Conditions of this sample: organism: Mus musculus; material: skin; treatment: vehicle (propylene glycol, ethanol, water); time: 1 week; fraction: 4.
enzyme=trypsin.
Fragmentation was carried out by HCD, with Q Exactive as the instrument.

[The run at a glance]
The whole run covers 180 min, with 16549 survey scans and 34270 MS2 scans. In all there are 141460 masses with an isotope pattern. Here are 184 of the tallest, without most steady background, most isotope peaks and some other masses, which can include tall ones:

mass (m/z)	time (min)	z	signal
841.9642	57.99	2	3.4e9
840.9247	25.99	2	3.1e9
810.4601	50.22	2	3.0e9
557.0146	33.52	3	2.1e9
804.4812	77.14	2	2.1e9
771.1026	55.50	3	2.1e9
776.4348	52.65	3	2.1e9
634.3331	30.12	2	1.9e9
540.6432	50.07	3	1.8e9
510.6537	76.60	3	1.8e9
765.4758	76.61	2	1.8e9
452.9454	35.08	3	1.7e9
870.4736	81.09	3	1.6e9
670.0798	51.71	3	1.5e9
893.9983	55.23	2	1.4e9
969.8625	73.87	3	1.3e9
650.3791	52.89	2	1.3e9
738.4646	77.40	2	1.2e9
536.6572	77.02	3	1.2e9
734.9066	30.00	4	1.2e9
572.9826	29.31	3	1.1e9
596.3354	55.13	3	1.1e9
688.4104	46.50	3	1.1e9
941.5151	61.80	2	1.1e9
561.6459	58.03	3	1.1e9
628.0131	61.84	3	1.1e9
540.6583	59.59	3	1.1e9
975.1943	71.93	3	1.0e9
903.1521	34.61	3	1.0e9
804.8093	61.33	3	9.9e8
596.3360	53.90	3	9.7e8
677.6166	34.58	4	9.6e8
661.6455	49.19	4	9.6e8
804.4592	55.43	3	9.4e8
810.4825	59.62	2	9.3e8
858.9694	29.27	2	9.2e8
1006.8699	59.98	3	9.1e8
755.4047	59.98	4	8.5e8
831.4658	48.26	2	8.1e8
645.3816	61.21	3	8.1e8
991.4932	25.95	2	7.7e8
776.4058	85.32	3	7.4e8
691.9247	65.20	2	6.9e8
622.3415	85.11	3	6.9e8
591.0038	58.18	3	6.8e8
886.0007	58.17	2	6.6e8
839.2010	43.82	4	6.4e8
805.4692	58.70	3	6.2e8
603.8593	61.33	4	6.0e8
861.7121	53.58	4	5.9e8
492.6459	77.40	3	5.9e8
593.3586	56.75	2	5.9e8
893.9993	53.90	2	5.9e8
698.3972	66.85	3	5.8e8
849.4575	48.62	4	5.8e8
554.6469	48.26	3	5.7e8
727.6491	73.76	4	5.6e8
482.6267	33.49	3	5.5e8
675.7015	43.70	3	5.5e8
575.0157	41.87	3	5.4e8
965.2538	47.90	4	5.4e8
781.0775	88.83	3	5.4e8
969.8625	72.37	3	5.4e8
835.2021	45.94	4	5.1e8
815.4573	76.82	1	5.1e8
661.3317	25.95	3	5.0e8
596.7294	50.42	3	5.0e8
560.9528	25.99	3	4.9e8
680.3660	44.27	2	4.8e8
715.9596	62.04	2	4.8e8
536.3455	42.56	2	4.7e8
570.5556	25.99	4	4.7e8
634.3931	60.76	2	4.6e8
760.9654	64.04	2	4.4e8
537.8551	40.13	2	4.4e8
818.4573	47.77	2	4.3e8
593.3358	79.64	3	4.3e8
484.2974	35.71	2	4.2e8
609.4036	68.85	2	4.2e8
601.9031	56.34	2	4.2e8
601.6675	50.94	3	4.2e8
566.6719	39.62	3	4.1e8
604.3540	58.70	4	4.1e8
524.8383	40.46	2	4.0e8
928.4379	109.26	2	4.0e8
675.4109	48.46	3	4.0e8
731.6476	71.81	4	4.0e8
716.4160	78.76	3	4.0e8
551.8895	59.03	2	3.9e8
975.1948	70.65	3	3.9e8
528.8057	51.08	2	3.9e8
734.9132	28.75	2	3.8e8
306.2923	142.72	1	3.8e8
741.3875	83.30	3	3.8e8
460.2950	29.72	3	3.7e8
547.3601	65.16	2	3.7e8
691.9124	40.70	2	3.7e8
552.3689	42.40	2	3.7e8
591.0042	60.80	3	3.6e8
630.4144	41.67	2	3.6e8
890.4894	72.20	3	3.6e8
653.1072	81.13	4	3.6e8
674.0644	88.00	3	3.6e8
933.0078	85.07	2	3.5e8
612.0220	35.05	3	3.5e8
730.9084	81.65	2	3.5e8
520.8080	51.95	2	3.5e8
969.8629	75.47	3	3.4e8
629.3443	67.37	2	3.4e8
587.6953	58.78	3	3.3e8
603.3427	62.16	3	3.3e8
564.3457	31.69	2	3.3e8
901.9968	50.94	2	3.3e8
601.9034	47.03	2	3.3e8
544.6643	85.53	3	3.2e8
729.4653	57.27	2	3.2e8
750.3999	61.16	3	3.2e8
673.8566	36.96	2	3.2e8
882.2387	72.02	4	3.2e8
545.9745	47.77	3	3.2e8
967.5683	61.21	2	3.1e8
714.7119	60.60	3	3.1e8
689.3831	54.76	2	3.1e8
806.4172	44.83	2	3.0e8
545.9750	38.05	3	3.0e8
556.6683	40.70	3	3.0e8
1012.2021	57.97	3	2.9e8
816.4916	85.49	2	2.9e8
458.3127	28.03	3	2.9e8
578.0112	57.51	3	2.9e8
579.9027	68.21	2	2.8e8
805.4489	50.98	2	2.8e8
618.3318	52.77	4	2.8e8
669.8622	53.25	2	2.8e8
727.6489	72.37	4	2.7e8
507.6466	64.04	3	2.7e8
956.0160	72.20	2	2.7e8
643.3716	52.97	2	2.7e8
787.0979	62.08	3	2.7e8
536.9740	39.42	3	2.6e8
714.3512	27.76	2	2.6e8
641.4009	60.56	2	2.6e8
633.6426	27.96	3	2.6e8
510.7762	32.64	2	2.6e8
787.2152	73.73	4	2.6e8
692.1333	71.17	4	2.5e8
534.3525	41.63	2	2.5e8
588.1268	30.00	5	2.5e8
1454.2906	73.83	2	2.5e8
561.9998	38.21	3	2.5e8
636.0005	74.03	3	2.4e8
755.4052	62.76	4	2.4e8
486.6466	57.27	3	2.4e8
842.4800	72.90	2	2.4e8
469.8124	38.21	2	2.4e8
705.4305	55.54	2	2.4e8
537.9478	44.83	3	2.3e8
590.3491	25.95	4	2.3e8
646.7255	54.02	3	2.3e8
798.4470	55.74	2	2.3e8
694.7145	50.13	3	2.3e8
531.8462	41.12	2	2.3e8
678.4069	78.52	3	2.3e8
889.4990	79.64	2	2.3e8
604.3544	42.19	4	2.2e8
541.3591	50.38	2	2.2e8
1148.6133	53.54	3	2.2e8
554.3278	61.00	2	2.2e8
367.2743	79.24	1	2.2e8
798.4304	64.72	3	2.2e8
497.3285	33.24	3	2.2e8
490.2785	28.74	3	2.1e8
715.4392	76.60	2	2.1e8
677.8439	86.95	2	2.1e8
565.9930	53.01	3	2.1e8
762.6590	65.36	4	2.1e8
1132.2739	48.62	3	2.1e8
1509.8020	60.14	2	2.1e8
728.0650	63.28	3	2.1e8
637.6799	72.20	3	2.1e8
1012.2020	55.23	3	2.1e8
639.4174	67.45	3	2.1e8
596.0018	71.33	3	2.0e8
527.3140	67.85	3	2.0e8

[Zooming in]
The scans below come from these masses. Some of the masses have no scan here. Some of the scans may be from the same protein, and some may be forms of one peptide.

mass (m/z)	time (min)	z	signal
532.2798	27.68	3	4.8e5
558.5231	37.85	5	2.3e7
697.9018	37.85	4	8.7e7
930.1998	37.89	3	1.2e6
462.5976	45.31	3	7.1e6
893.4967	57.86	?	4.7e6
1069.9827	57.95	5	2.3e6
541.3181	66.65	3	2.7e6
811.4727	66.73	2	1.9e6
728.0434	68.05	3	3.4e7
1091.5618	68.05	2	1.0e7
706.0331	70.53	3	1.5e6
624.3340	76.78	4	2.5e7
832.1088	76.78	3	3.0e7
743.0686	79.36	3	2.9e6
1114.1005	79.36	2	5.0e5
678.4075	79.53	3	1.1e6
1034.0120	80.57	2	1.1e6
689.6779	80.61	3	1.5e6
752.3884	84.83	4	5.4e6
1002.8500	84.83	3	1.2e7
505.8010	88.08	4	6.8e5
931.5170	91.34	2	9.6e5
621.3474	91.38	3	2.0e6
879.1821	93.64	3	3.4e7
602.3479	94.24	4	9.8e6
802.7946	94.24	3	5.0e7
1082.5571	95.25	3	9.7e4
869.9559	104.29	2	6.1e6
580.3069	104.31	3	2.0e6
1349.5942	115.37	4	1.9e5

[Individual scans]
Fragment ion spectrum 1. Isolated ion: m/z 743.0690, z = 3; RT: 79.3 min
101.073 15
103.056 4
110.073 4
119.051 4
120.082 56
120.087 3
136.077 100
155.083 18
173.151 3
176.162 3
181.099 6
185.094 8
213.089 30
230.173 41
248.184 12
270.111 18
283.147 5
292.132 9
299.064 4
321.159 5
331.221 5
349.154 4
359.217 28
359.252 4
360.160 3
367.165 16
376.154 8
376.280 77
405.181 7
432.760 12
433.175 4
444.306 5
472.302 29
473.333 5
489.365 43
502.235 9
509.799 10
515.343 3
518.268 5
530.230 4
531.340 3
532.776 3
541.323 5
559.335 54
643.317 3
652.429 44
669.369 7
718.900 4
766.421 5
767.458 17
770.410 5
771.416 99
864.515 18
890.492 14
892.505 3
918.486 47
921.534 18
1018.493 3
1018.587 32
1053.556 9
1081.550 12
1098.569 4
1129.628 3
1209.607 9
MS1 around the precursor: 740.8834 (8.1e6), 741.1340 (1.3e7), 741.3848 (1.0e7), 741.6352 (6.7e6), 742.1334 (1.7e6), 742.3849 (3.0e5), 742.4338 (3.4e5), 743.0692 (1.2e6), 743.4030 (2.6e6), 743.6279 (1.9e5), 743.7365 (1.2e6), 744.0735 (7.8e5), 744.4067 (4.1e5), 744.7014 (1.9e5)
Peak identities:
mz,ion
101.07,immonium Q
120.08,immonium F
136.08,immonium Y
155.08,internal-PG
185.09,internal-SP
213.09,internal-PD
230.17,intact tag
270.11,internal-GPD
292.13,internal-YQ
331.22,a1
359.22,b1
359.25,y1-NH3
360.16,internal-PDF
367.17,internal-PGPD
376.15,internal-PDY
376.28,y1
432.76,y5++
433.18,internal-GPDY
444.31,a2
472.30,b2
489.37,y2
509.80,y7++
530.23,internal-PGPDY
531.34,a3
541.32,b3-H2O
559.34,b3
643.32,internal-PGPDYI
652.43,y3
767.46,y4
771.42,b5
864.52,y5
890.49,a6
918.49,b6
921.53,y6
1018.59,y7
1053.56,a7
1081.55,b7
1129.63,y8-NH3
1209.61,b8
Proposed sequence: (tmt)-ELSPDFYQPGPDYIK(tmt) (near certain)
From: Junctophilin-1 (Jph1, Q9ET80, Mus musculus)

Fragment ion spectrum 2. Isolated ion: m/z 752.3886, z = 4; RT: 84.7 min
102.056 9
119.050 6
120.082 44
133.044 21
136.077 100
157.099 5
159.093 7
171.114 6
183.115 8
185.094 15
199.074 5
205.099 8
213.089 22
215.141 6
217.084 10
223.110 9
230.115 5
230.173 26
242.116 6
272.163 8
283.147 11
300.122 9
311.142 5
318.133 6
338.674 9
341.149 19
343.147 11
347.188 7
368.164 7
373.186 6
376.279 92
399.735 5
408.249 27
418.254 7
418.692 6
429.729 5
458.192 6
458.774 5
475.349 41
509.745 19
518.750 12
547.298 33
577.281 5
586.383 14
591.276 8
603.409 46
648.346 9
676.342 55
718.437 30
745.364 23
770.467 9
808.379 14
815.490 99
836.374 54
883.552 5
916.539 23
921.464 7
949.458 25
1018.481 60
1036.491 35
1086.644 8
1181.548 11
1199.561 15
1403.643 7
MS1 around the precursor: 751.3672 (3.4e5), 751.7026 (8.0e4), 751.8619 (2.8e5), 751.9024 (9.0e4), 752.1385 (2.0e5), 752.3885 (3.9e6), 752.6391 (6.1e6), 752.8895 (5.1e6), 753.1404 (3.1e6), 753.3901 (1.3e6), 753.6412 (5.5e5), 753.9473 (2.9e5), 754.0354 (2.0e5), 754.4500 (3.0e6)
Peak identities:
mz,ion
102.06,immonium E
120.08,immonium F
133.04,immonium C(cam)
136.08,immonium Y
157.10,internal-GV
171.11,internal-GL
185.09,internal-PD-CO
199.07,internal-SE-H2O
205.10,internal-FG
213.09,internal-PD
215.14,internal-LT
217.08,internal-SE
230.17,intact tag
272.16,internal-TGL
283.15,internal-YF-CO
300.12,internal-SET-H2O
311.14,internal-YF
318.13,internal-SET
341.15,internal-PDQ
368.16,internal-YFG
376.28,y1
399.74,y5-NH3++
408.25,y5++
418.25,b2
458.77,y6++
475.35,y2
547.30,b3
586.38,y3-NH3
603.41,y3
648.35,a4
676.34,b4
718.44,y4
808.38,a5
815.49,y5
836.37,b5
916.54,y6
921.46,a6
949.46,b6
1018.48,b7-H2O
1036.49,b7
1086.64,y8
1181.55,b8-H2O
1199.56,b8
1403.64,b10
Proposed sequence: (tmt)-STEEC(cam)LSYFGVSETTGLTPDQVK(tmt) (near certain)
From: Sarcoplasmic/endoplasmic reticulum calcium ATPase 1 (Atp2a1, Q8R429, Mus musculus)

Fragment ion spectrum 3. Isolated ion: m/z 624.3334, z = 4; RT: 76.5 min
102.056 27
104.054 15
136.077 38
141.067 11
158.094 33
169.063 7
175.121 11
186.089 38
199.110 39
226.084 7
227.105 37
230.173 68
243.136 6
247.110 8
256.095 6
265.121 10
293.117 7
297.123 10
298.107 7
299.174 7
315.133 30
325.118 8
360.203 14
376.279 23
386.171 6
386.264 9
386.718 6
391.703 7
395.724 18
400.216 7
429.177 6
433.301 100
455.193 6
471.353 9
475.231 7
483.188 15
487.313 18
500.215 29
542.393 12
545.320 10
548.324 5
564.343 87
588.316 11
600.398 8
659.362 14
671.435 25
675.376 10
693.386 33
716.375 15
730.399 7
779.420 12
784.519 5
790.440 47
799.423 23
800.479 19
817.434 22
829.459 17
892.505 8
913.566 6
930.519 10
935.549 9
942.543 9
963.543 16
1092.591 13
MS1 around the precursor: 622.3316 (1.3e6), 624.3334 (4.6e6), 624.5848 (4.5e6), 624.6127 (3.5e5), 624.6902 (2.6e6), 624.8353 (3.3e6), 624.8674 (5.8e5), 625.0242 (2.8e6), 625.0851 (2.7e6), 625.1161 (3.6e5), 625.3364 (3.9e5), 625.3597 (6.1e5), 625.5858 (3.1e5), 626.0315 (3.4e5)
Peak identities:
mz,ion
102.06,immonium E
104.05,immonium M
136.08,immonium Y
158.09,a2
169.06,b2-NH3
186.09,b2
199.11,internal-EP-CO
227.11,internal-EP
230.17,intact tag
243.14,internal-IE
265.12,internal-EY-CO
293.12,internal-EY
297.12,b3-H2O
298.11,b3-NH3
299.17,internal-NAI
315.13,b3
376.28,y1
386.17,internal-AENA
386.72,y5-H2O++
395.72,y5++
429.18,b4
433.30,y2
471.35,internal-LK(tmt)
483.19,b5-NH3
487.31,internal-K(tmt)E
500.22,b5
542.39,internal-ALK(tmt)
564.34,y3
600.40,internal-LK(tmt)E
671.44,internal-EALK(tmt)
675.38,y4-H2O
693.39,y4
779.42,b12-H2O++
790.44,y5
Proposed sequence: NAENAIEALK(tmt)EYEPEMGK(tmt) (near certain)
From: Sarcoplasmic/endoplasmic reticulum calcium ATPase 1 (Atp2a1, Q8R429, Mus musculus) (or a close relative)

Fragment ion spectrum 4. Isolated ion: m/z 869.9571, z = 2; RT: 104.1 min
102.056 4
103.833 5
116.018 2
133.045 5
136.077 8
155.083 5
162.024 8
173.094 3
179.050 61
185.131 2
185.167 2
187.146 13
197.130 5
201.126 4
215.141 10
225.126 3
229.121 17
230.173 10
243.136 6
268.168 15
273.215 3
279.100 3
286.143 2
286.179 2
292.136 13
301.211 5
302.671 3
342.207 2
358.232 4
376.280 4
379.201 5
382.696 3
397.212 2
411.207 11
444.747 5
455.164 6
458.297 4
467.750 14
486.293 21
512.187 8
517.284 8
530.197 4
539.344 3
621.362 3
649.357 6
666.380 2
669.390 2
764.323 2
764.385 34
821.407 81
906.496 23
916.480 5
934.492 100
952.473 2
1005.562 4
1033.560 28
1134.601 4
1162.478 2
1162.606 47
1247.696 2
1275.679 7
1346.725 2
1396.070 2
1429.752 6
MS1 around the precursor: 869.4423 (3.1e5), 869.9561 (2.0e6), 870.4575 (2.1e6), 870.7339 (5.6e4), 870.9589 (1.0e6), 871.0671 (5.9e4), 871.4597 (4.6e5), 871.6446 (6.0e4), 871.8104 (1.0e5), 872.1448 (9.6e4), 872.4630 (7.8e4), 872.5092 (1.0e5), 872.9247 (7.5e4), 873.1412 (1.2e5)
Peak identities:
mz,ion
102.06,immonium E
133.05,immonium C(cam)
136.08,immonium Y
155.08,internal-AT-H2O
173.09,internal-AT
179.05,y1
185.13,internal-LA
187.15,internal-TI-CO
197.13,internal-TI-H2O
201.13,internal-VE-CO
215.14,internal-TI
225.13,internal-EL-H2O
229.12,internal-VE
230.17,intact tag
243.14,internal-EL
268.17,internal-LAT-H2O
273.22,a1
279.10,internal-YD
286.14,internal-DGL
286.18,internal-LAT
292.14,y2
301.21,b1
342.21,internal-LVE
358.23,b2
458.30,a3
486.29,b3
621.36,a4
649.36,b4
764.39,b5
821.41,b6
906.50,a7
916.48,b7-H2O
934.49,b7
1005.56,a8
1033.56,b8
1162.61,b9
1346.73,b11
Proposed sequence: (tmt)-AGQYDGLVELATIC(cam) (near certain)
From: Sarcoplasmic/endoplasmic reticulum calcium ATPase 1 (Atp2a1, Q8R429, Mus musculus)

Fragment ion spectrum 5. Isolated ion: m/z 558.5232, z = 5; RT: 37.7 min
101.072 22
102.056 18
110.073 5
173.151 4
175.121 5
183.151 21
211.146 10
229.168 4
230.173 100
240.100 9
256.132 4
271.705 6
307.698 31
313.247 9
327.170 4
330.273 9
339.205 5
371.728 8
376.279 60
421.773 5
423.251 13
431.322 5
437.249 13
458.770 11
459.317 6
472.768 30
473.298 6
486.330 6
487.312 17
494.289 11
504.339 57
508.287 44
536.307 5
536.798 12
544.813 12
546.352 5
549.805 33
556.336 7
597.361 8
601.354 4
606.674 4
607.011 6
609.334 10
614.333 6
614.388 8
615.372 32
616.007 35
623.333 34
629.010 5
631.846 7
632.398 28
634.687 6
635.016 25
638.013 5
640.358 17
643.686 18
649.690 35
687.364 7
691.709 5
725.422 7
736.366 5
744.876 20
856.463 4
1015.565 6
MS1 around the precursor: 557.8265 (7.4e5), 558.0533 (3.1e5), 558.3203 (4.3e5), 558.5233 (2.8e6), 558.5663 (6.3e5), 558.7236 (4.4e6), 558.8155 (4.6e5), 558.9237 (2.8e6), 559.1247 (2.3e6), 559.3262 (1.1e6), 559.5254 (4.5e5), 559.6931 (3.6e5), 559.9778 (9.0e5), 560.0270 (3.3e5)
Peak identities:
mz,ion
101.07,immonium Q
102.06,immonium E
183.15,internal-PL-CO
211.15,internal-PL
230.17,intact tag
307.70,b3++
339.21,internal-PLQ
371.73,b4++
376.28,y1
421.77,y5++
431.32,internal-K(tmt)T-CO
437.25,b5++
459.32,internal-K(tmt)T
472.77,b6++
473.30,internal-DK(tmt)
486.33,y2-H2O
487.31,y2-NH3
504.34,y2
508.29,b7++
549.81,b8-H2O++
597.36,b3-NH3
601.35,internal-QDK(tmt)
614.33,b9-H2O++
614.39,b3
615.37,y3-NH3
616.01,b12+++
623.33,b9++
632.40,y3
649.69,b13+++
687.36,b10++
725.42,b4-NH3
736.37,b11-NH3++
744.88,b11++
856.46,b5-NH3
1015.57,b7
Proposed sequence: (tmt)-IRDQMAATEQDK(tmt)TPLQQK(tmt) (near certain)
From: Sarcoplasmic/endoplasmic reticulum calcium ATPase 1 (Atp2a1, Q8R429, Mus musculus)

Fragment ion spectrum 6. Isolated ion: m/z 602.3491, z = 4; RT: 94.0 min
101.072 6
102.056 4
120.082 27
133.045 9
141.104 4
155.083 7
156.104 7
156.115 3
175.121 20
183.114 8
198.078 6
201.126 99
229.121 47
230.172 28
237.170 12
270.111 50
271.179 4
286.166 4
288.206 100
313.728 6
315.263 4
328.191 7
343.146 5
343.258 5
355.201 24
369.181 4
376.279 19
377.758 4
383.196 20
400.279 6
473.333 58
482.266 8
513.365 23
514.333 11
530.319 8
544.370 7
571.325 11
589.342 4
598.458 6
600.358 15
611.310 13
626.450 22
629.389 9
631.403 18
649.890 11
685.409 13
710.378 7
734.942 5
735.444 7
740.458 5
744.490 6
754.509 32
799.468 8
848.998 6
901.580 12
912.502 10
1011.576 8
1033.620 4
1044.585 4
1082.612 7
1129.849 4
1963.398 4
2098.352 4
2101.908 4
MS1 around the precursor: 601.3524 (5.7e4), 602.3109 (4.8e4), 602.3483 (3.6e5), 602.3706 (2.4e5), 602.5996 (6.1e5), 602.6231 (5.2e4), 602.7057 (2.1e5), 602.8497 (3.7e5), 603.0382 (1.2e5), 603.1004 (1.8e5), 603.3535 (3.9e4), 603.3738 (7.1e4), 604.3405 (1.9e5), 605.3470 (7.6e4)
Peak identities:
mz,ion
102.06,immonium E
155.08,internal-PG
175.12,y1
201.13,a2
229.12,b2
230.17,intact tag
270.11,internal-PGD
271.18,y2-NH3
286.17,y5++
288.21,y2
328.19,b3
369.18,internal-VPGD
383.20,internal-PGDI
482.27,b5
514.33,y7++
530.32,internal-GDK(tmt)
571.33,y5
600.36,y9++
611.31,internal-PGDIVE
629.39,internal-VGDK(tmt)
649.89,y10++
685.41,y11++
710.38,b7
734.94,y12++
735.44,y12++ M+1
799.47,y13++
849.00,y14++
Proposed sequence: DIVPGDIVEVAVGDK(tmt)VPADIR (toss-up); or DIVPGDIVEVAVGDK(tmt)VPADLR (toss-up)
Leucine and isoleucine cannot be told apart here.
From: Sarcoplasmic/endoplasmic reticulum calcium ATPase 1 (Atp2a1, Q8R429, Mus musculus) (or a close relative)

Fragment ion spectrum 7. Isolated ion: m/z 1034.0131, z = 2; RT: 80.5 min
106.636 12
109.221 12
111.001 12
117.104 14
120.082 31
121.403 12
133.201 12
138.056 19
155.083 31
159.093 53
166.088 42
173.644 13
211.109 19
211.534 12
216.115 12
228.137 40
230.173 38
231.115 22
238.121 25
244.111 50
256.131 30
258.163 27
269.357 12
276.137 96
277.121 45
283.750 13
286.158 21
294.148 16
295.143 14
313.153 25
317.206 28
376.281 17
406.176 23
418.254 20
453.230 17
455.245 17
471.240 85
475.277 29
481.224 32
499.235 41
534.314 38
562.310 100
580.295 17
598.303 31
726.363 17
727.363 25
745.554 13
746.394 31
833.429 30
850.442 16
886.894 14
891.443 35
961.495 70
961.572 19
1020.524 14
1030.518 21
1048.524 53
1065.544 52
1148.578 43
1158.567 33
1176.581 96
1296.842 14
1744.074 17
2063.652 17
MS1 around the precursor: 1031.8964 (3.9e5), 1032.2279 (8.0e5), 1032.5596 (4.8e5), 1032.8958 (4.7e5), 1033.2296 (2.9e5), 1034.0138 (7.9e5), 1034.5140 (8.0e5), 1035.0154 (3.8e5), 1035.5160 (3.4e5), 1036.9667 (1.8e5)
Peak identities:
mz,ion
120.08,immonium F
159.09,immonium W
166.09,y1
230.17,intact tag
238.12,internal-PGT-H2O
256.13,internal-PGT
276.14,y2-H2O
277.12,y2-NH3
294.15,y2
295.14,internal-SQP-H2O
313.15,internal-SQP
317.21,b1
418.25,b2
471.24,internal-GWVQ
475.28,b3
499.24,internal-PGTGW
534.31,a4
562.31,b4
598.30,internal-PGTGWV
746.39,b6
833.43,b7
891.44,y8
961.50,b8
1020.52,a9
1030.52,b9-H2O
1048.52,b9
1158.57,b10-H2O
1176.58,b10
Proposed sequence: (tmt)-STGSPSSQSQPGTGWVQF (near certain)
From: Adaptin ear-binding coat-associated protein 2 (Necap2, Q9D1J1, Mus musculus)

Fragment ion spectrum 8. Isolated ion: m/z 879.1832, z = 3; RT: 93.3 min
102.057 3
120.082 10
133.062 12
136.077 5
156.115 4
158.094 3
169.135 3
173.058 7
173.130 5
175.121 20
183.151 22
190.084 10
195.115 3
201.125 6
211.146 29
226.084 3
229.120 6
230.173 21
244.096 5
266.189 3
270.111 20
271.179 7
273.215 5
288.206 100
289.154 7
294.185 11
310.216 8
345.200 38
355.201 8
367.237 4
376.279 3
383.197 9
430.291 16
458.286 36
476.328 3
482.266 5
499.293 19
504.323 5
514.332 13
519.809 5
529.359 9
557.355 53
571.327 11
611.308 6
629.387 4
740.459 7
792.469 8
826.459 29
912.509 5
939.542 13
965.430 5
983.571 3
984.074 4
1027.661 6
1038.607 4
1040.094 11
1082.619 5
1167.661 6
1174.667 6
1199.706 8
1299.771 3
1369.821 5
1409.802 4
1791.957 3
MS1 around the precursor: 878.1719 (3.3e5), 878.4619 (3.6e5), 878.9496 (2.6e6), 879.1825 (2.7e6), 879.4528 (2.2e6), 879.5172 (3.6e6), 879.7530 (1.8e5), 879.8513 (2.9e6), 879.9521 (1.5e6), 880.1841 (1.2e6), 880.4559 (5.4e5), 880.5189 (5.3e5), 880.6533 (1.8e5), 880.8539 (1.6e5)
Peak identities:
mz,ion
102.06,immonium E
158.09,y1-NH3
173.06,internal-GD
175.12,y1
201.13,internal-DI-CO
229.12,internal-DI
230.17,intact tag
270.11,internal-PGD
271.18,y2-NH3
288.21,y2
310.22,internal-IVP
345.20,b1
367.24,internal-IVPG
383.20,internal-PGDI
430.29,a2
458.29,b2
482.27,internal-PGDIV
514.33,y7++
529.36,a3
557.36,b3
571.33,y5
611.31,internal-PGDIVE
629.39,internal-VGDK(tmt)
826.46,b6
939.54,b7
983.57,b15++
984.07,b15++ M+1
1027.66,y7
1038.61,b8
1040.09,y18++
1167.66,b9
1174.67,b19++
1199.71,y9
1369.82,y11
Proposed sequence: (tmt)-DIVPGDIVEVAVGDK(tmt)VPADIR (toss-up); or (tmt)-DIVPGDIVEVAVGDK(tmt)VPADLR (toss-up)
Leucine and isoleucine cannot be told apart here.
From: Sarcoplasmic/endoplasmic reticulum calcium ATPase 1 (Atp2a1, Q8R429, Mus musculus) (or a close relative)

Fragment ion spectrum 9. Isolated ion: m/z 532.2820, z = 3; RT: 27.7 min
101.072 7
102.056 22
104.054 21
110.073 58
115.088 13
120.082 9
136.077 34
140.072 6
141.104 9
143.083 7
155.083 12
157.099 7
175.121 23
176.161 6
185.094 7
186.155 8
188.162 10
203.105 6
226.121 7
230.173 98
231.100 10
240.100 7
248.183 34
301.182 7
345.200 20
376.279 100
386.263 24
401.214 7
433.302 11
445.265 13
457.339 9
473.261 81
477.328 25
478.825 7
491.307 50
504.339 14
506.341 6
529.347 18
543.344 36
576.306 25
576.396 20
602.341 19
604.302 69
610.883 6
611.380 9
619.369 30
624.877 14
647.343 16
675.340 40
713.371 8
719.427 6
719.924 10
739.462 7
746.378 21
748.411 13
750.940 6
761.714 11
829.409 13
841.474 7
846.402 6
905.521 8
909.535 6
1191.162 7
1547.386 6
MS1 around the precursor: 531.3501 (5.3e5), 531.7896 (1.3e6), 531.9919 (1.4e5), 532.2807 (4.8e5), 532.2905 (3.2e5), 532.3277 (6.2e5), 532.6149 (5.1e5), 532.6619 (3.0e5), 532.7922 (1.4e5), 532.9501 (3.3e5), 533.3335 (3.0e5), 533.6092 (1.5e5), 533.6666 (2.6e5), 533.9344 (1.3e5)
Peak identities:
mz,ion
101.07,immonium Q
102.06,immonium E
104.05,immonium M
115.09,internal-AA-CO
143.08,internal-AA
203.11,internal-TE-CO
230.17,intact tag
231.10,internal-TE
301.18,y3-H2O++
345.20,b1
376.28,y1
445.27,a2
473.26,b2
491.31,y2
576.31,a3
602.34,y3-NH3
604.30,b3
619.37,y3
647.34,a4
675.34,b4
746.38,b5
748.41,y4
829.41,b6-H2O
Proposed sequence: (tmt)-DQMAATEQDK(tmt) (near certain)
From: Sarcoplasmic/endoplasmic reticulum calcium ATPase 1 (Atp2a1, Q8R429, Mus musculus)

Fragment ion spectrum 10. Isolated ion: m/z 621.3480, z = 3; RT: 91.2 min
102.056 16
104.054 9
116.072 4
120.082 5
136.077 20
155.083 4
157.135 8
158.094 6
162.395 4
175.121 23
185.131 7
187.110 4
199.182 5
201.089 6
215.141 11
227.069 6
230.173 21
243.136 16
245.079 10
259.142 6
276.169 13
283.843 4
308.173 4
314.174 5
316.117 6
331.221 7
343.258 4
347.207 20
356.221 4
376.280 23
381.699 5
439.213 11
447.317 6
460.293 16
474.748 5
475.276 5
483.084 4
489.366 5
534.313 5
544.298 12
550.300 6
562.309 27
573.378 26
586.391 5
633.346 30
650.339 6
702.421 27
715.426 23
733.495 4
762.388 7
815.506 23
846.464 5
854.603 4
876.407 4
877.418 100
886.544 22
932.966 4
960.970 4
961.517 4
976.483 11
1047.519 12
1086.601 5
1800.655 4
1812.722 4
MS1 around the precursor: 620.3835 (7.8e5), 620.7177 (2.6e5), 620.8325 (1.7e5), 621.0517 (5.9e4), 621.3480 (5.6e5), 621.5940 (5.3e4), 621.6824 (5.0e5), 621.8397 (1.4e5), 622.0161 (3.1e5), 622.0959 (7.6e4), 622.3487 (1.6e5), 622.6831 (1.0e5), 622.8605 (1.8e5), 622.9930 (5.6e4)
Peak identities:
mz,ion
102.06,immonium E
157.14,internal-AL-CO
158.09,y1-NH3
175.12,y1
185.13,internal-AL
201.09,internal-AE
215.14,internal-LE-CO
227.07,internal-ED-H2O
230.17,intact tag
243.14,internal-LE
245.08,internal-ED
259.14,y2-NH3
276.17,y2
314.17,internal-ALE
316.12,internal-AED
331.22,b1
347.21,y3
356.22,internal-LEI
460.29,y4
475.28,b3
534.31,a4
544.30,b4-H2O
562.31,b4
573.38,y5
633.35,b5
702.42,y6
762.39,b6
815.51,y7
877.42,b7
886.54,y8
976.48,b8
1047.52,b9
Proposed sequence: (tmt)-TSGSAEDVALEILATR (near certain)
From: Annexin A9 (Anxa9, Q9JHQ0, Mus musculus)

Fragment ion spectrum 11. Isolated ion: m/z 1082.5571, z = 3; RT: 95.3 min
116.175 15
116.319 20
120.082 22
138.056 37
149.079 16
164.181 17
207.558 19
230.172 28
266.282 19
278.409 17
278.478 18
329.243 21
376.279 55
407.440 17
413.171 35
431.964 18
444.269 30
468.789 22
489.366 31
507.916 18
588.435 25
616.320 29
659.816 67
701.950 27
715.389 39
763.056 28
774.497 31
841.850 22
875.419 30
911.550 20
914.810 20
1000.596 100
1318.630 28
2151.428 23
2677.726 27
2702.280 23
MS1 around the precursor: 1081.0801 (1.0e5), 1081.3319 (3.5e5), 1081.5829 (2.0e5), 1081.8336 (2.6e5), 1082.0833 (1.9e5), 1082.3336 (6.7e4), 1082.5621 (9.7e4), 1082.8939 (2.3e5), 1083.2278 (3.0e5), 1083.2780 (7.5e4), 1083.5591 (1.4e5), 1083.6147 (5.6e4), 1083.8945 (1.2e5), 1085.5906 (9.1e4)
Peak identities:
mz,ion
120.08,immonium F
230.17,intact tag
329.24,b1
376.28,y1
413.17,internal-PEGE
444.27,b2
489.37,y2
588.44,y3
616.32,b4
715.39,b5
774.50,y5
875.42,b6
1000.60,y7
1318.63,b10
Proposed sequence: (tmt)-VDGDVC(cam)SLNEFSITGSTYAPEGEVLK(tmt) (very likely)
From: Sarcoplasmic/endoplasmic reticulum calcium ATPase 1 (Atp2a1, Q8R429, Mus musculus)

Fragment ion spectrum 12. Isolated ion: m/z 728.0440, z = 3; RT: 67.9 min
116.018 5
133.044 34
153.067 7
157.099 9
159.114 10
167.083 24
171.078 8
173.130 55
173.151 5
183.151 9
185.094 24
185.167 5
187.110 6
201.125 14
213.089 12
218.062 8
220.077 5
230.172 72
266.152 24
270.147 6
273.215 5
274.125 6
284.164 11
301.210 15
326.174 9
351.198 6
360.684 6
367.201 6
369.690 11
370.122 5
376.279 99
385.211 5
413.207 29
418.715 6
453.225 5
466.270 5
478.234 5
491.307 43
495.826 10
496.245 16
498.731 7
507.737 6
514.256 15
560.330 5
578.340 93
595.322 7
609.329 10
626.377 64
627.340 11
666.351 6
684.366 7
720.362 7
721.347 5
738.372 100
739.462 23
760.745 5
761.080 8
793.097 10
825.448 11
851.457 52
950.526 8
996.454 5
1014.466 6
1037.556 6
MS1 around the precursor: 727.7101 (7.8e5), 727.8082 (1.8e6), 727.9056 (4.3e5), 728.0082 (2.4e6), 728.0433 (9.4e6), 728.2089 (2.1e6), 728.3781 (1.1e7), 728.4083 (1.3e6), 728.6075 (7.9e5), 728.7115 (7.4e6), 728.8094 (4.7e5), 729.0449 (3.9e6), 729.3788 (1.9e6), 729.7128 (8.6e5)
Peak identities:
mz,ion
133.04,immonium C(cam)
157.10,internal-PS-CO
159.11,internal-SV-CO
167.08,internal-PS-H2O
173.13,a2
185.09,internal-PS
187.11,internal-SV
201.13,b2
218.06,internal-GC(cam)
230.17,intact tag
266.15,internal-PSV-H2O
274.13,internal-IC(cam)
284.16,internal-PSV
360.68,y4-H2O++
367.20,b4-H2O
369.69,y4++
376.28,y1
385.21,b4
413.21,internal-PSVE
466.27,b5-H2O
491.31,y2
514.26,internal-PSVET
560.33,y3-H2O
578.34,y3
627.34,internal-PSVETL
720.36,y4-H2O
721.35,y4-NH3
738.37,y4
851.46,y5
950.53,y6
1037.56,y7
Proposed sequence: SLPSVETLGC(cam)TSVIC(cam)SDK(tmt) (near certain)
From: Sarcoplasmic/endoplasmic reticulum calcium ATPase 1 (Atp2a1, Q8R429, Mus musculus) (or a close relative)

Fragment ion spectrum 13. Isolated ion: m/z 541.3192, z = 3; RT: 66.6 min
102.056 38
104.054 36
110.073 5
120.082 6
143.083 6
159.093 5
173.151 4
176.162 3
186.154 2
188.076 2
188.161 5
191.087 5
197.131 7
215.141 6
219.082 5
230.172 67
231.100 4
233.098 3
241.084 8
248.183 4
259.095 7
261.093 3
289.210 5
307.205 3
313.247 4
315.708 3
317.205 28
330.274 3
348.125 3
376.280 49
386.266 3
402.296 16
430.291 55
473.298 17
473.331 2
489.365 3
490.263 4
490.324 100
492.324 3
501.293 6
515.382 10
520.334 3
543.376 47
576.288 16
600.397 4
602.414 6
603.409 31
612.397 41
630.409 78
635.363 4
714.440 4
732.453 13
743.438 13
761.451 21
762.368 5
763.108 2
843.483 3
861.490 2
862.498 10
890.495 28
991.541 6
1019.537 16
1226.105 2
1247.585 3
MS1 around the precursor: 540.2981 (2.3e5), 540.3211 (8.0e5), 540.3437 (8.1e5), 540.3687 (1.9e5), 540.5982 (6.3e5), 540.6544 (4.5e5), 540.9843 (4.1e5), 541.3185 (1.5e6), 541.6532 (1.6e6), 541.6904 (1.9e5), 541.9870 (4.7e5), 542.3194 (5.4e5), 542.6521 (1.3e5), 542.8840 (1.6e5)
Peak identities:
mz,ion
102.06,immonium E
104.05,immonium M
191.09,internal-SM-CO
219.08,internal-SM
230.17,intact tag
231.10,internal-EE-CO
233.10,internal-ME-CO
241.08,internal-EE-H2O
259.10,internal-EE
261.09,internal-ME
289.21,a1
317.21,b1
348.13,internal-SME
376.28,y1
402.30,a2
430.29,b2
473.30,y2-NH3
490.32,y2
515.38,a3
543.38,b3
602.41,a4
603.41,y3
612.40,b4-H2O
630.41,b4
714.44,y4-H2O
732.45,y4
743.44,b5-H2O
761.45,b5
843.48,y5-H2O
861.49,y5
862.50,a6
890.50,b6
991.54,a7
1019.54,b7
Proposed sequence: (tmt)-SLISMEEINK(tmt) (near certain)
From: Translin-associated protein X (Tsnax, Q9QZE7, Mus musculus)

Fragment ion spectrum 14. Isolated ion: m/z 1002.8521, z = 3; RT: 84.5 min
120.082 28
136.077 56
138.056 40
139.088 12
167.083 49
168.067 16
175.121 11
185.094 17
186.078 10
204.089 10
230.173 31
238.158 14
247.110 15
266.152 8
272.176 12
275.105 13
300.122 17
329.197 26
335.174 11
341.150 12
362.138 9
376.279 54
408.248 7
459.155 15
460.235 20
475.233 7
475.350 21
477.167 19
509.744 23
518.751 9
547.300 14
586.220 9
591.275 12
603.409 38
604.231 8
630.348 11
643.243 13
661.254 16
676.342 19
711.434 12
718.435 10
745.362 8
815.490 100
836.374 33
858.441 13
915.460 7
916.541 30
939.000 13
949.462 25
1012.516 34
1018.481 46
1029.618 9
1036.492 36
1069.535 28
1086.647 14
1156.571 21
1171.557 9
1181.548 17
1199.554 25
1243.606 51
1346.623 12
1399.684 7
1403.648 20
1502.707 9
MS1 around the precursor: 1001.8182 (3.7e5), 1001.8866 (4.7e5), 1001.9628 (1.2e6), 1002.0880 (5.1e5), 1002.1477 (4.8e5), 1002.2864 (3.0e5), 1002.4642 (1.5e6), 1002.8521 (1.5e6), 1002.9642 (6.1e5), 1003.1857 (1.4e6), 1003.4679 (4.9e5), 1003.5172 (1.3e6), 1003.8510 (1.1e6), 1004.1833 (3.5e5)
The same neutral mass as scan 2, in a different charge state and at about the same time. Shared peaks include that scan's y1, y2, y3, y4, y5, y5++, y6 and y8.
Peak identities:
mz,ion
120.08,immonium F
136.08,immonium Y
230.17,intact tag
341.15,internal-PDQ
376.28,y1
408.25,y5++
475.35,y2
547.30,b3
603.41,y3
676.34,b4
718.44,y4
815.49,y5
836.37,b5
916.54,y6
949.46,b6
1018.48,b7-H2O
1029.62,y7
1036.49,b7
1086.65,y8
1171.56,a8
1181.55,b8-H2O
1199.55,b8
1346.62,b9
1403.65,b10
1502.71,b11
Proposed sequence: (tmt)-STEEC(cam)LSYFGVSETTGLTPDQVK(tmt) (near certain)
From: Sarcoplasmic/endoplasmic reticulum calcium ATPase 1 (Atp2a1, Q8R429, Mus musculus)

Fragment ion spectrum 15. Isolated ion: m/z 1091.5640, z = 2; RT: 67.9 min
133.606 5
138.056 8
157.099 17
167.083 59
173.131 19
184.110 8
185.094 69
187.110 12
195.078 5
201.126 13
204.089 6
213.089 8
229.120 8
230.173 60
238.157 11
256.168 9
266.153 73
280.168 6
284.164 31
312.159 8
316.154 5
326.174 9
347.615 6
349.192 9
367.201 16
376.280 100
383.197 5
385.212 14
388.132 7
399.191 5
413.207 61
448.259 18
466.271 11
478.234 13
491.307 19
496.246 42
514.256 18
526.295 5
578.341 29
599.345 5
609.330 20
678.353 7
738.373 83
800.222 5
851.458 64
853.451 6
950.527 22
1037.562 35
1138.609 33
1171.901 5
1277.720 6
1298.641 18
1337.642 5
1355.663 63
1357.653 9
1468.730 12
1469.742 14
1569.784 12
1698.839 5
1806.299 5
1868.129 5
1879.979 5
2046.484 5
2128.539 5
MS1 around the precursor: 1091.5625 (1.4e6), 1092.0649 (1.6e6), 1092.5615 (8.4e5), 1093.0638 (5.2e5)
Same neutral mass as scan 12, at another charge and at about the same time. Shared peaks include scan 12's b4, y1, y2, y3, y4, y5, y6 and y7.
Peak identities:
mz,ion
157.10,internal-PS-CO
167.08,internal-PS-H2O
173.13,a2
185.09,internal-PS
187.11,internal-SV
201.13,b2
229.12,internal-VE
230.17,intact tag
266.15,internal-PSV-H2O
280.17,b3-H2O
284.16,internal-PSV
316.15,internal-SVE
367.20,b4-H2O
376.28,y1
385.21,b4
413.21,internal-PSVE
466.27,b5-H2O
491.31,y2
514.26,internal-PSVET
578.34,y3
738.37,y4
851.46,y5
950.53,y6
1037.56,y7
1138.61,y8
1298.64,y9
1337.64,y10-H2O
1355.66,y10
1569.78,y12
1698.84,y13
Proposed sequence: SLPSVETLGC(cam)TSVIC(cam)SDK(tmt) (near certain)
From: Sarcoplasmic/endoplasmic reticulum calcium ATPase 1 (Atp2a1, Q8R429, Mus musculus) (or a close relative)

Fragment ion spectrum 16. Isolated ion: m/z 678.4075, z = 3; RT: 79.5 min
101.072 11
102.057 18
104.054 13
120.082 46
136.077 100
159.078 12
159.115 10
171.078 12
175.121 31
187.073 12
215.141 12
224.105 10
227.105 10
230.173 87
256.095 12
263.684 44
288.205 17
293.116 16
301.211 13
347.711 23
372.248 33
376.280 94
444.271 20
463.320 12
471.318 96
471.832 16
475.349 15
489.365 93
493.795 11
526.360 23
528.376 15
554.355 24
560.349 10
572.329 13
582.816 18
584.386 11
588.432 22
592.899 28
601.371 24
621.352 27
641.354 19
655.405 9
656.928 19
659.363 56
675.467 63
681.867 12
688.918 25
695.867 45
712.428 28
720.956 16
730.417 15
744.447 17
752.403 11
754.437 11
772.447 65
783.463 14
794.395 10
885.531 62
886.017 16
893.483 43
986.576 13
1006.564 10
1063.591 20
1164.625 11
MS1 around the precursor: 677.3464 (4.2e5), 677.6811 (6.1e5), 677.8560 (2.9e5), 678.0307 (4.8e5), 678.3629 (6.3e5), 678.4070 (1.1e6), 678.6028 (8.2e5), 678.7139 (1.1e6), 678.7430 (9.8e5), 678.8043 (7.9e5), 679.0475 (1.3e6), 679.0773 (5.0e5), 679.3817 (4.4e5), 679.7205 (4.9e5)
Peak identities:
mz,ion
101.07,immonium Q
102.06,immonium E
230.17,intact tag
376.28,y1
444.27,b2
489.37,y2
572.33,b3
588.43,y3
641.35,b4-H2O
659.36,b4
675.47,y4
754.44,b5-H2O
772.45,b5
885.53,b6
986.58,b7
Proposed sequence: (tmt)-VDQSILTGESVSVIK(tmt) (near certain)
From: Sarcoplasmic/endoplasmic reticulum calcium ATPase 1 (Atp2a1, Q8R429, Mus musculus) (or a close relative)

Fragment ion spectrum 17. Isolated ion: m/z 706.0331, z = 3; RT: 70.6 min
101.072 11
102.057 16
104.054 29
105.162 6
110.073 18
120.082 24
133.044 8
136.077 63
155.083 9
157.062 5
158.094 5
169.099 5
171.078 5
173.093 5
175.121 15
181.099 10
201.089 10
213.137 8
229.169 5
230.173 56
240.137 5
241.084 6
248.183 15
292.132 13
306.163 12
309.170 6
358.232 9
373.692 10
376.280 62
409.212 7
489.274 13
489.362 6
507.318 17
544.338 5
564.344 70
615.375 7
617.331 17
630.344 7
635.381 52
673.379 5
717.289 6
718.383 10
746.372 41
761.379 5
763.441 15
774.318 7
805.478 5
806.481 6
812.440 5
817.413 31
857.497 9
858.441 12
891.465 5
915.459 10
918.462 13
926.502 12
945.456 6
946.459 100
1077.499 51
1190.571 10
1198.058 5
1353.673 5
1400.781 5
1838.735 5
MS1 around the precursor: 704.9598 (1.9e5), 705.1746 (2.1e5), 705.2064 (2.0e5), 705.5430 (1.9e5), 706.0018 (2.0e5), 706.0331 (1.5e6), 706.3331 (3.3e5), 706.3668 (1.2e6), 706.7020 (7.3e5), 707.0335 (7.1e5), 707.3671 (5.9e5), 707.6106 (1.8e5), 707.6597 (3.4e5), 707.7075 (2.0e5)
Peak identities:
mz,ion
101.07,immonium Q
102.06,immonium E
104.05,immonium M
136.08,immonium Y
173.09,internal-EA-CO
201.09,internal-EA
230.17,intact tag
292.13,internal-YQ
358.23,b1
376.28,y1
489.27,b2
507.32,y2
564.34,y3
617.33,b3
635.38,y4
718.38,a4
746.37,b4
763.44,y5
817.41,b5
918.46,a6
926.50,y6
946.46,b6
1077.50,b7
1190.57,b8
1353.67,y10-NH3
Proposed sequence: (tmt)-QMQEAEMIYQAGMK(tmt) (near certain)
From: Protein sel-1 homolog 1 (Sel1l, Q9Z2G6, Mus musculus)

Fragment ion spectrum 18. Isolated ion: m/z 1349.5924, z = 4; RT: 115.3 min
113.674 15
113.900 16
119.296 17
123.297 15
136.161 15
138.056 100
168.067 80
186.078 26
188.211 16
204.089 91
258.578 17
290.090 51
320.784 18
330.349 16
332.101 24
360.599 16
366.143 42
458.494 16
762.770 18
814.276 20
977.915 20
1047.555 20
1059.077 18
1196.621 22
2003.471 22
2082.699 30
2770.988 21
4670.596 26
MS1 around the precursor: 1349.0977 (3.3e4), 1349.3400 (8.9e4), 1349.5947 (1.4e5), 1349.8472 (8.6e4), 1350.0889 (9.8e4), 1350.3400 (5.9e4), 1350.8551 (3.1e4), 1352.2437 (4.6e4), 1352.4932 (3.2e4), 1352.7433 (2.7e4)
Peak identities: no assignments
Proposed sequence: unassigned

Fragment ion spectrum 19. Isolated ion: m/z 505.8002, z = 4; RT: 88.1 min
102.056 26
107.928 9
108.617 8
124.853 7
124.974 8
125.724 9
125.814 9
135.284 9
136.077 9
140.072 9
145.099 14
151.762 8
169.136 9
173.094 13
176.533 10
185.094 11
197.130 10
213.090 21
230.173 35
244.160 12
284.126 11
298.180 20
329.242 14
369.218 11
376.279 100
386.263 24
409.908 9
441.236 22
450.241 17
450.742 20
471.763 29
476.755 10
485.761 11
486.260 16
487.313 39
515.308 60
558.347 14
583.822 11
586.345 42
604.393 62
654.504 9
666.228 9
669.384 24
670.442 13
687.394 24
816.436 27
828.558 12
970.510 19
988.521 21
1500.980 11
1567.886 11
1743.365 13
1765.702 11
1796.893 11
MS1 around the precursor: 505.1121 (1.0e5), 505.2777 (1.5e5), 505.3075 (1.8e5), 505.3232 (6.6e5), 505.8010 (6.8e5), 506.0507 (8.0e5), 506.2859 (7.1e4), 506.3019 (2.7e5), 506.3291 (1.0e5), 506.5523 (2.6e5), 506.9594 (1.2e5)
Peak identities:
mz,ion
102.06,immonium E
145.10,internal-AT-CO
173.09,internal-AT
230.17,intact tag
244.16,y2-H2O++
329.24,b1
376.28,y1
386.26,b2
487.31,a3
515.31,b3
558.35,a4
586.35,b4
604.39,y3
669.38,b5-H2O
687.39,b5
816.44,b6
970.51,b8-H2O
988.52,b8
Proposed sequence: (tmt)-VGEATETALTTLVEK(tmt) (near certain)
From: Sarcoplasmic/endoplasmic reticulum calcium ATPase 1 (Atp2a1, Q8R429, Mus musculus)

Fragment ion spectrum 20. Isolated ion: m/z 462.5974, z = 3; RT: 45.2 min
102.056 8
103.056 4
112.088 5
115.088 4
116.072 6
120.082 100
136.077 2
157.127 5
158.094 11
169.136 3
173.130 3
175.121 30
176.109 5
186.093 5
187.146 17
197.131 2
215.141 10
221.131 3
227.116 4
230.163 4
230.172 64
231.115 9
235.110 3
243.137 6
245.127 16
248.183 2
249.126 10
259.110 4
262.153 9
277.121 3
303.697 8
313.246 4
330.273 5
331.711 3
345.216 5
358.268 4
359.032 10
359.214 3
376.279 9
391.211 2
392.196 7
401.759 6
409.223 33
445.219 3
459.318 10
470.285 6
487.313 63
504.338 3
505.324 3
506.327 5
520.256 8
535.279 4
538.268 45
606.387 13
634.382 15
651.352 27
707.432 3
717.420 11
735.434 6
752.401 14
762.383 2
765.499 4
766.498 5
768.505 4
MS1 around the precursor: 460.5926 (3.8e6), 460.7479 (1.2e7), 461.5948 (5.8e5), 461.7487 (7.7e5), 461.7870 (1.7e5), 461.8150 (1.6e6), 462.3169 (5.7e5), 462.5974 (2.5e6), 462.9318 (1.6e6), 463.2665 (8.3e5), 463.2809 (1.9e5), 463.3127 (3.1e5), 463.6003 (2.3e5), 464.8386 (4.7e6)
Peak identities:
mz,ion
102.06,immonium E
112.09,immonium R-NH3
120.08,immonium F
158.09,y1-NH3
175.12,y1
187.15,internal-TL-CO
197.13,internal-TL-H2O
215.14,internal-TL
221.13,internal-FT-CO
230.17,intact tag
231.12,internal-FT-H2O
235.11,internal-FS
243.14,internal-LE
245.13,y2-NH3
249.13,internal-FT
259.11,internal-EF-H2O
262.15,y2
277.12,internal-EF
330.27,a1
359.21,b4-H2O++
391.21,y3-H2O
392.20,y3-NH3
409.22,y3
459.32,a2
470.29,b2-NH3
487.31,b2
520.26,y4-H2O
538.27,y4
606.39,a3
634.38,b3
651.35,y5
707.43,a4
717.42,b4-H2O
735.43,b4
752.40,y6
Proposed sequence: K(tmt)EFTLEFSR (likely); or (tmt)-KEFTLEFSR (long shot)
Same sequence; the site is what is uncertain.
From: Sarcoplasmic/endoplasmic reticulum calcium ATPase 1 (Atp2a1, Q8R429, Mus musculus) (or a close relative)

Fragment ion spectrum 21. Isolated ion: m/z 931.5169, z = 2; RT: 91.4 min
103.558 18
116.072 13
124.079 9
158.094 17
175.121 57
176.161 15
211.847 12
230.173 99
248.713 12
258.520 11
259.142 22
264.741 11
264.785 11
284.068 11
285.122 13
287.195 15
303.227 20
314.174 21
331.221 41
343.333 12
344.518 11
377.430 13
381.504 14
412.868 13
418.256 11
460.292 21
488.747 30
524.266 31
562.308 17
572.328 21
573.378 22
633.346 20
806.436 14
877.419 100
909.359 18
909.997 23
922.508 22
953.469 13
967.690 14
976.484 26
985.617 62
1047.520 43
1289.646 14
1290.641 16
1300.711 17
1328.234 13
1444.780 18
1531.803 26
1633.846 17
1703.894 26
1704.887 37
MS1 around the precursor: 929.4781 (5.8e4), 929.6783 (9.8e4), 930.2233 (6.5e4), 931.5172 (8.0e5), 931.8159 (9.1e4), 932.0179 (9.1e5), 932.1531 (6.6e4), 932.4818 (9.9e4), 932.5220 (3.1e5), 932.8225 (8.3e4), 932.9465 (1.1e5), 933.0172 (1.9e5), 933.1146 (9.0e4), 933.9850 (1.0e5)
The same neutral mass as scan 10, in a different charge state and at about the same time. Recurring here: scan 10's b4, b5, b7, b8, b9, y1, y4 and y5.
Peak identities:
mz,ion
158.09,y1-NH3
175.12,y1
230.17,intact tag
259.14,y2-NH3
303.23,a1
314.17,internal-ALE
331.22,b1
418.26,b2
460.29,y4
562.31,b4
573.38,y5
633.35,b5
877.42,b7
922.51,precursor-H2O++
976.48,b8
985.62,y9
1047.52,b9
1289.65,b11
1290.64,b11 M+1
1300.71,y12
1444.78,y14
1531.80,y15
Proposed sequence: (tmt)-TSGSAEDVALEILATR (near certain)
From: Annexin A9 (Anxa9, Q9JHQ0, Mus musculus)

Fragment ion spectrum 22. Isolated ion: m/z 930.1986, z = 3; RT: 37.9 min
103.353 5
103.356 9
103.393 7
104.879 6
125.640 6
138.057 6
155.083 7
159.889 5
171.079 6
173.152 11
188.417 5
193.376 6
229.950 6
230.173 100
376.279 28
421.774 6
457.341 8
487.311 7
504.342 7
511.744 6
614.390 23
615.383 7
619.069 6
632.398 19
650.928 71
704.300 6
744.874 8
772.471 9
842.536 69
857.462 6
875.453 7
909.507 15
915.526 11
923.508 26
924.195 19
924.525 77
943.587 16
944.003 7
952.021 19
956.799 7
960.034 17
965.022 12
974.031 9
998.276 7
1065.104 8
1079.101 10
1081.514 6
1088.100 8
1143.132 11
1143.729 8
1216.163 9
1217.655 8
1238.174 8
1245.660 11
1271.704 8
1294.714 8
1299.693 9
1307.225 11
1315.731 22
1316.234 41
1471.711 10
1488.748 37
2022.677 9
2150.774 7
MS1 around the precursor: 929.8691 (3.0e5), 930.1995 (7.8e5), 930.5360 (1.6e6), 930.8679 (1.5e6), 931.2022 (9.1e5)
The same neutral mass as scan 5, at another charge and at about the same time. Recurring here: that scan's b3, b11++, y1, y2, y3 and y5++.
Peak identities:
mz,ion
230.17,intact tag
376.28,y1
421.77,y5++
487.31,y2-NH3
504.34,y2
614.39,b3
632.40,y3
650.93,y7++
744.87,b11++
772.47,y9++
842.54,y5
923.51,b12++
924.20,precursor-H2O+++
924.53,precursor-NH3+++
943.59,y6
965.02,b13-H2O++
974.03,b13++
1079.10,b15++
1088.10,y15++
1143.13,b16++
1245.66,b9
1471.71,b11-NH3
1488.75,b11
Proposed sequence: (tmt)-IRDQMAATEQDK(tmt)TPLQQK(tmt) (very likely)
From: Sarcoplasmic/endoplasmic reticulum calcium ATPase 1 (Atp2a1, Q8R429, Mus musculus)

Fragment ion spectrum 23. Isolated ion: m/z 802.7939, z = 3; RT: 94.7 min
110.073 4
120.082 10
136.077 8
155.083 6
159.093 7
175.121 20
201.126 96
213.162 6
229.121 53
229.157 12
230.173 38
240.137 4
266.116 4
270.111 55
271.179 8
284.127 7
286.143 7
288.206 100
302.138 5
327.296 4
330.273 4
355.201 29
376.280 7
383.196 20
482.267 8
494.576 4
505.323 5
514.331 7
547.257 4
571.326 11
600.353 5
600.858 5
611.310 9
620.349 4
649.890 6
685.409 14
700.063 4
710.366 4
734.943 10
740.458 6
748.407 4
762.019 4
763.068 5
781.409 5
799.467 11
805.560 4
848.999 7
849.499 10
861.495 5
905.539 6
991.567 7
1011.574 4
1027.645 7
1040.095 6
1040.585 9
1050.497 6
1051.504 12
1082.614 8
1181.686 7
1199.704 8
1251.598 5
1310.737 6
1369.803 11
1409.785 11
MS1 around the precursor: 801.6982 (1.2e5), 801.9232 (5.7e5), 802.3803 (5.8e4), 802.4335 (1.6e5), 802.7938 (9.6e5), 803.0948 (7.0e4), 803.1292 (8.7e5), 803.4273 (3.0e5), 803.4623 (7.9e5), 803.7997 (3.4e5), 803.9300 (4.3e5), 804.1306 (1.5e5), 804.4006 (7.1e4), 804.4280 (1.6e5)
Peak identities:
mz,ion
155.08,internal-PG
175.12,y1
201.13,a2
213.16,internal-IV
229.12,b2
230.17,intact tag
270.11,internal-PGD
271.18,y2-NH3
284.13,internal-PAD
286.14,internal-GDI
288.21,y2
383.20,internal-PGDI
482.27,b5
505.32,y7-H2O++
514.33,y7++
571.33,y5
600.35,y9++
600.86,y9++ M+1
611.31,internal-PGDIVE
649.89,y10++
685.41,y11++
710.37,b7
734.94,y12++
799.47,y13++
849.00,y14++
849.50,y14++ M+1
905.54,y15++
991.57,y17++
1027.65,y7
1040.10,y18++
1181.69,y9-H2O
1199.70,y9
1369.80,y11
Proposed sequence: DIVPGDIVEVAVGDK(tmt)VPADIR (toss-up); or DIVPGDIVEVAVGDK(tmt)VPADLR (toss-up)
Leucine and isoleucine cannot be told apart here.
From: Sarcoplasmic/endoplasmic reticulum calcium ATPase 1 (Atp2a1, Q8R429, Mus musculus) (or a close relative)

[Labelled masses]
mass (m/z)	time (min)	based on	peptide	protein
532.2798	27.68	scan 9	(tmt)-DQMAATEQDK(tmt)	Atp2a1
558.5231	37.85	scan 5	(tmt)-IRDQMAATEQDK(tmt)TPLQQK(tmt)	Atp2a1
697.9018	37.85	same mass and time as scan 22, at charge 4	(tmt)-IRDQMAATEQDK(tmt)TPLQQK(tmt)	Atp2a1
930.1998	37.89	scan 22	(tmt)-IRDQMAATEQDK(tmt)TPLQQK(tmt)	Atp2a1
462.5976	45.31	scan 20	K(tmt)EFTLEFSR (site uncertain)	Atp2a1 (or a close relative)
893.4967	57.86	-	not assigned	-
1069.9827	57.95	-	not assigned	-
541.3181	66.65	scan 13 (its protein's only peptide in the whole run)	(tmt)-SLISMEEINK(tmt)	Tsnax (rests on one peptide)
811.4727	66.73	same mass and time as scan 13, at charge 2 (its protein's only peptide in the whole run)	(tmt)-SLISMEEINK(tmt)	Tsnax (rests on one peptide)
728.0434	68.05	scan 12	SLPSVETLGC(cam)TSVIC(cam)SDK(tmt)	Atp2a1 (or a close relative)
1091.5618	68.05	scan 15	SLPSVETLGC(cam)TSVIC(cam)SDK(tmt)	Atp2a1 (or a close relative)
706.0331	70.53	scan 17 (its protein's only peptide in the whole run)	(tmt)-QMQEAEMIYQAGMK(tmt)	Sel1l (rests on one peptide)
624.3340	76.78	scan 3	NAENAIEALK(tmt)EYEPEMGK(tmt)	Atp2a1 (or a close relative)
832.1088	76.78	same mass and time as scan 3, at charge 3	NAENAIEALK(tmt)EYEPEMGK(tmt)	Atp2a1 (or a close relative)
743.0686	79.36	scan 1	(tmt)-ELSPDFYQPGPDYIK(tmt)	Jph1
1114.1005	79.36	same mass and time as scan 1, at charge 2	(tmt)-ELSPDFYQPGPDYIK(tmt)	Jph1
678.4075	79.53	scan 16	(tmt)-VDQSILTGESVSVIK(tmt)	Atp2a1 (or a close relative)
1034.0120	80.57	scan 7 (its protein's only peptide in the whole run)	(tmt)-STGSPSSQSQPGTGWVQF	Necap2 (rests on one peptide)
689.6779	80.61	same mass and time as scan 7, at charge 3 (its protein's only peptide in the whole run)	(tmt)-STGSPSSQSQPGTGWVQF	Necap2 (rests on one peptide)
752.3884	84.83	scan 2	(tmt)-STEEC(cam)LSYFGVSETTGLTPDQVK(tmt)	Atp2a1
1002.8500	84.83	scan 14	(tmt)-STEEC(cam)LSYFGVSETTGLTPDQVK(tmt)	Atp2a1
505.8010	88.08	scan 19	(tmt)-VGEATETALTTLVEK(tmt)	Atp2a1
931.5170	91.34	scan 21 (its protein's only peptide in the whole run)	(tmt)-TSGSAEDVALEILATR	Anxa9 (rests on one peptide)
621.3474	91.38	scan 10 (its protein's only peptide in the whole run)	(tmt)-TSGSAEDVALEILATR	Anxa9 (rests on one peptide)
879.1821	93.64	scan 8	(tmt)-DIVPGDIVEVAVGDK(tmt)VPADIR (I or L uncertain)	Atp2a1 (or a close relative)
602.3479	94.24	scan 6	DIVPGDIVEVAVGDK(tmt)VPADIR (I or L uncertain)	Atp2a1 (or a close relative)
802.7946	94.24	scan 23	DIVPGDIVEVAVGDK(tmt)VPADIR (I or L uncertain)	Atp2a1 (or a close relative)
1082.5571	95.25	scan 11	(tmt)-VDGDVC(cam)SLNEFSITGSTYAPEGEVLK(tmt)	Atp2a1
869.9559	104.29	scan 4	(tmt)-AGQYDGLVELATIC(cam)	Atp2a1
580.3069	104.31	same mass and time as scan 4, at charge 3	(tmt)-AGQYDGLVELATIC(cam)	Atp2a1
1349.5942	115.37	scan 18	not assigned	-

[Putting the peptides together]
- Scans 2, 3, 4, 5, 6, 8, 9, 11, 12, 14, 15, 16, 19, 20, 22 and 23: 11 peptides of Sarcoplasmic/endoplasmic reticulum calcium ATPase 1 (Atp2a1, Q8R429, Mus musculus). These scans cover residues 8-30, 111-128, 144-164, 175-189, 235-252, 335-352, 372-397, 404-417, 437-451 and 481-489 of its 994 residues. 5 of the peptides could also come from a close relative.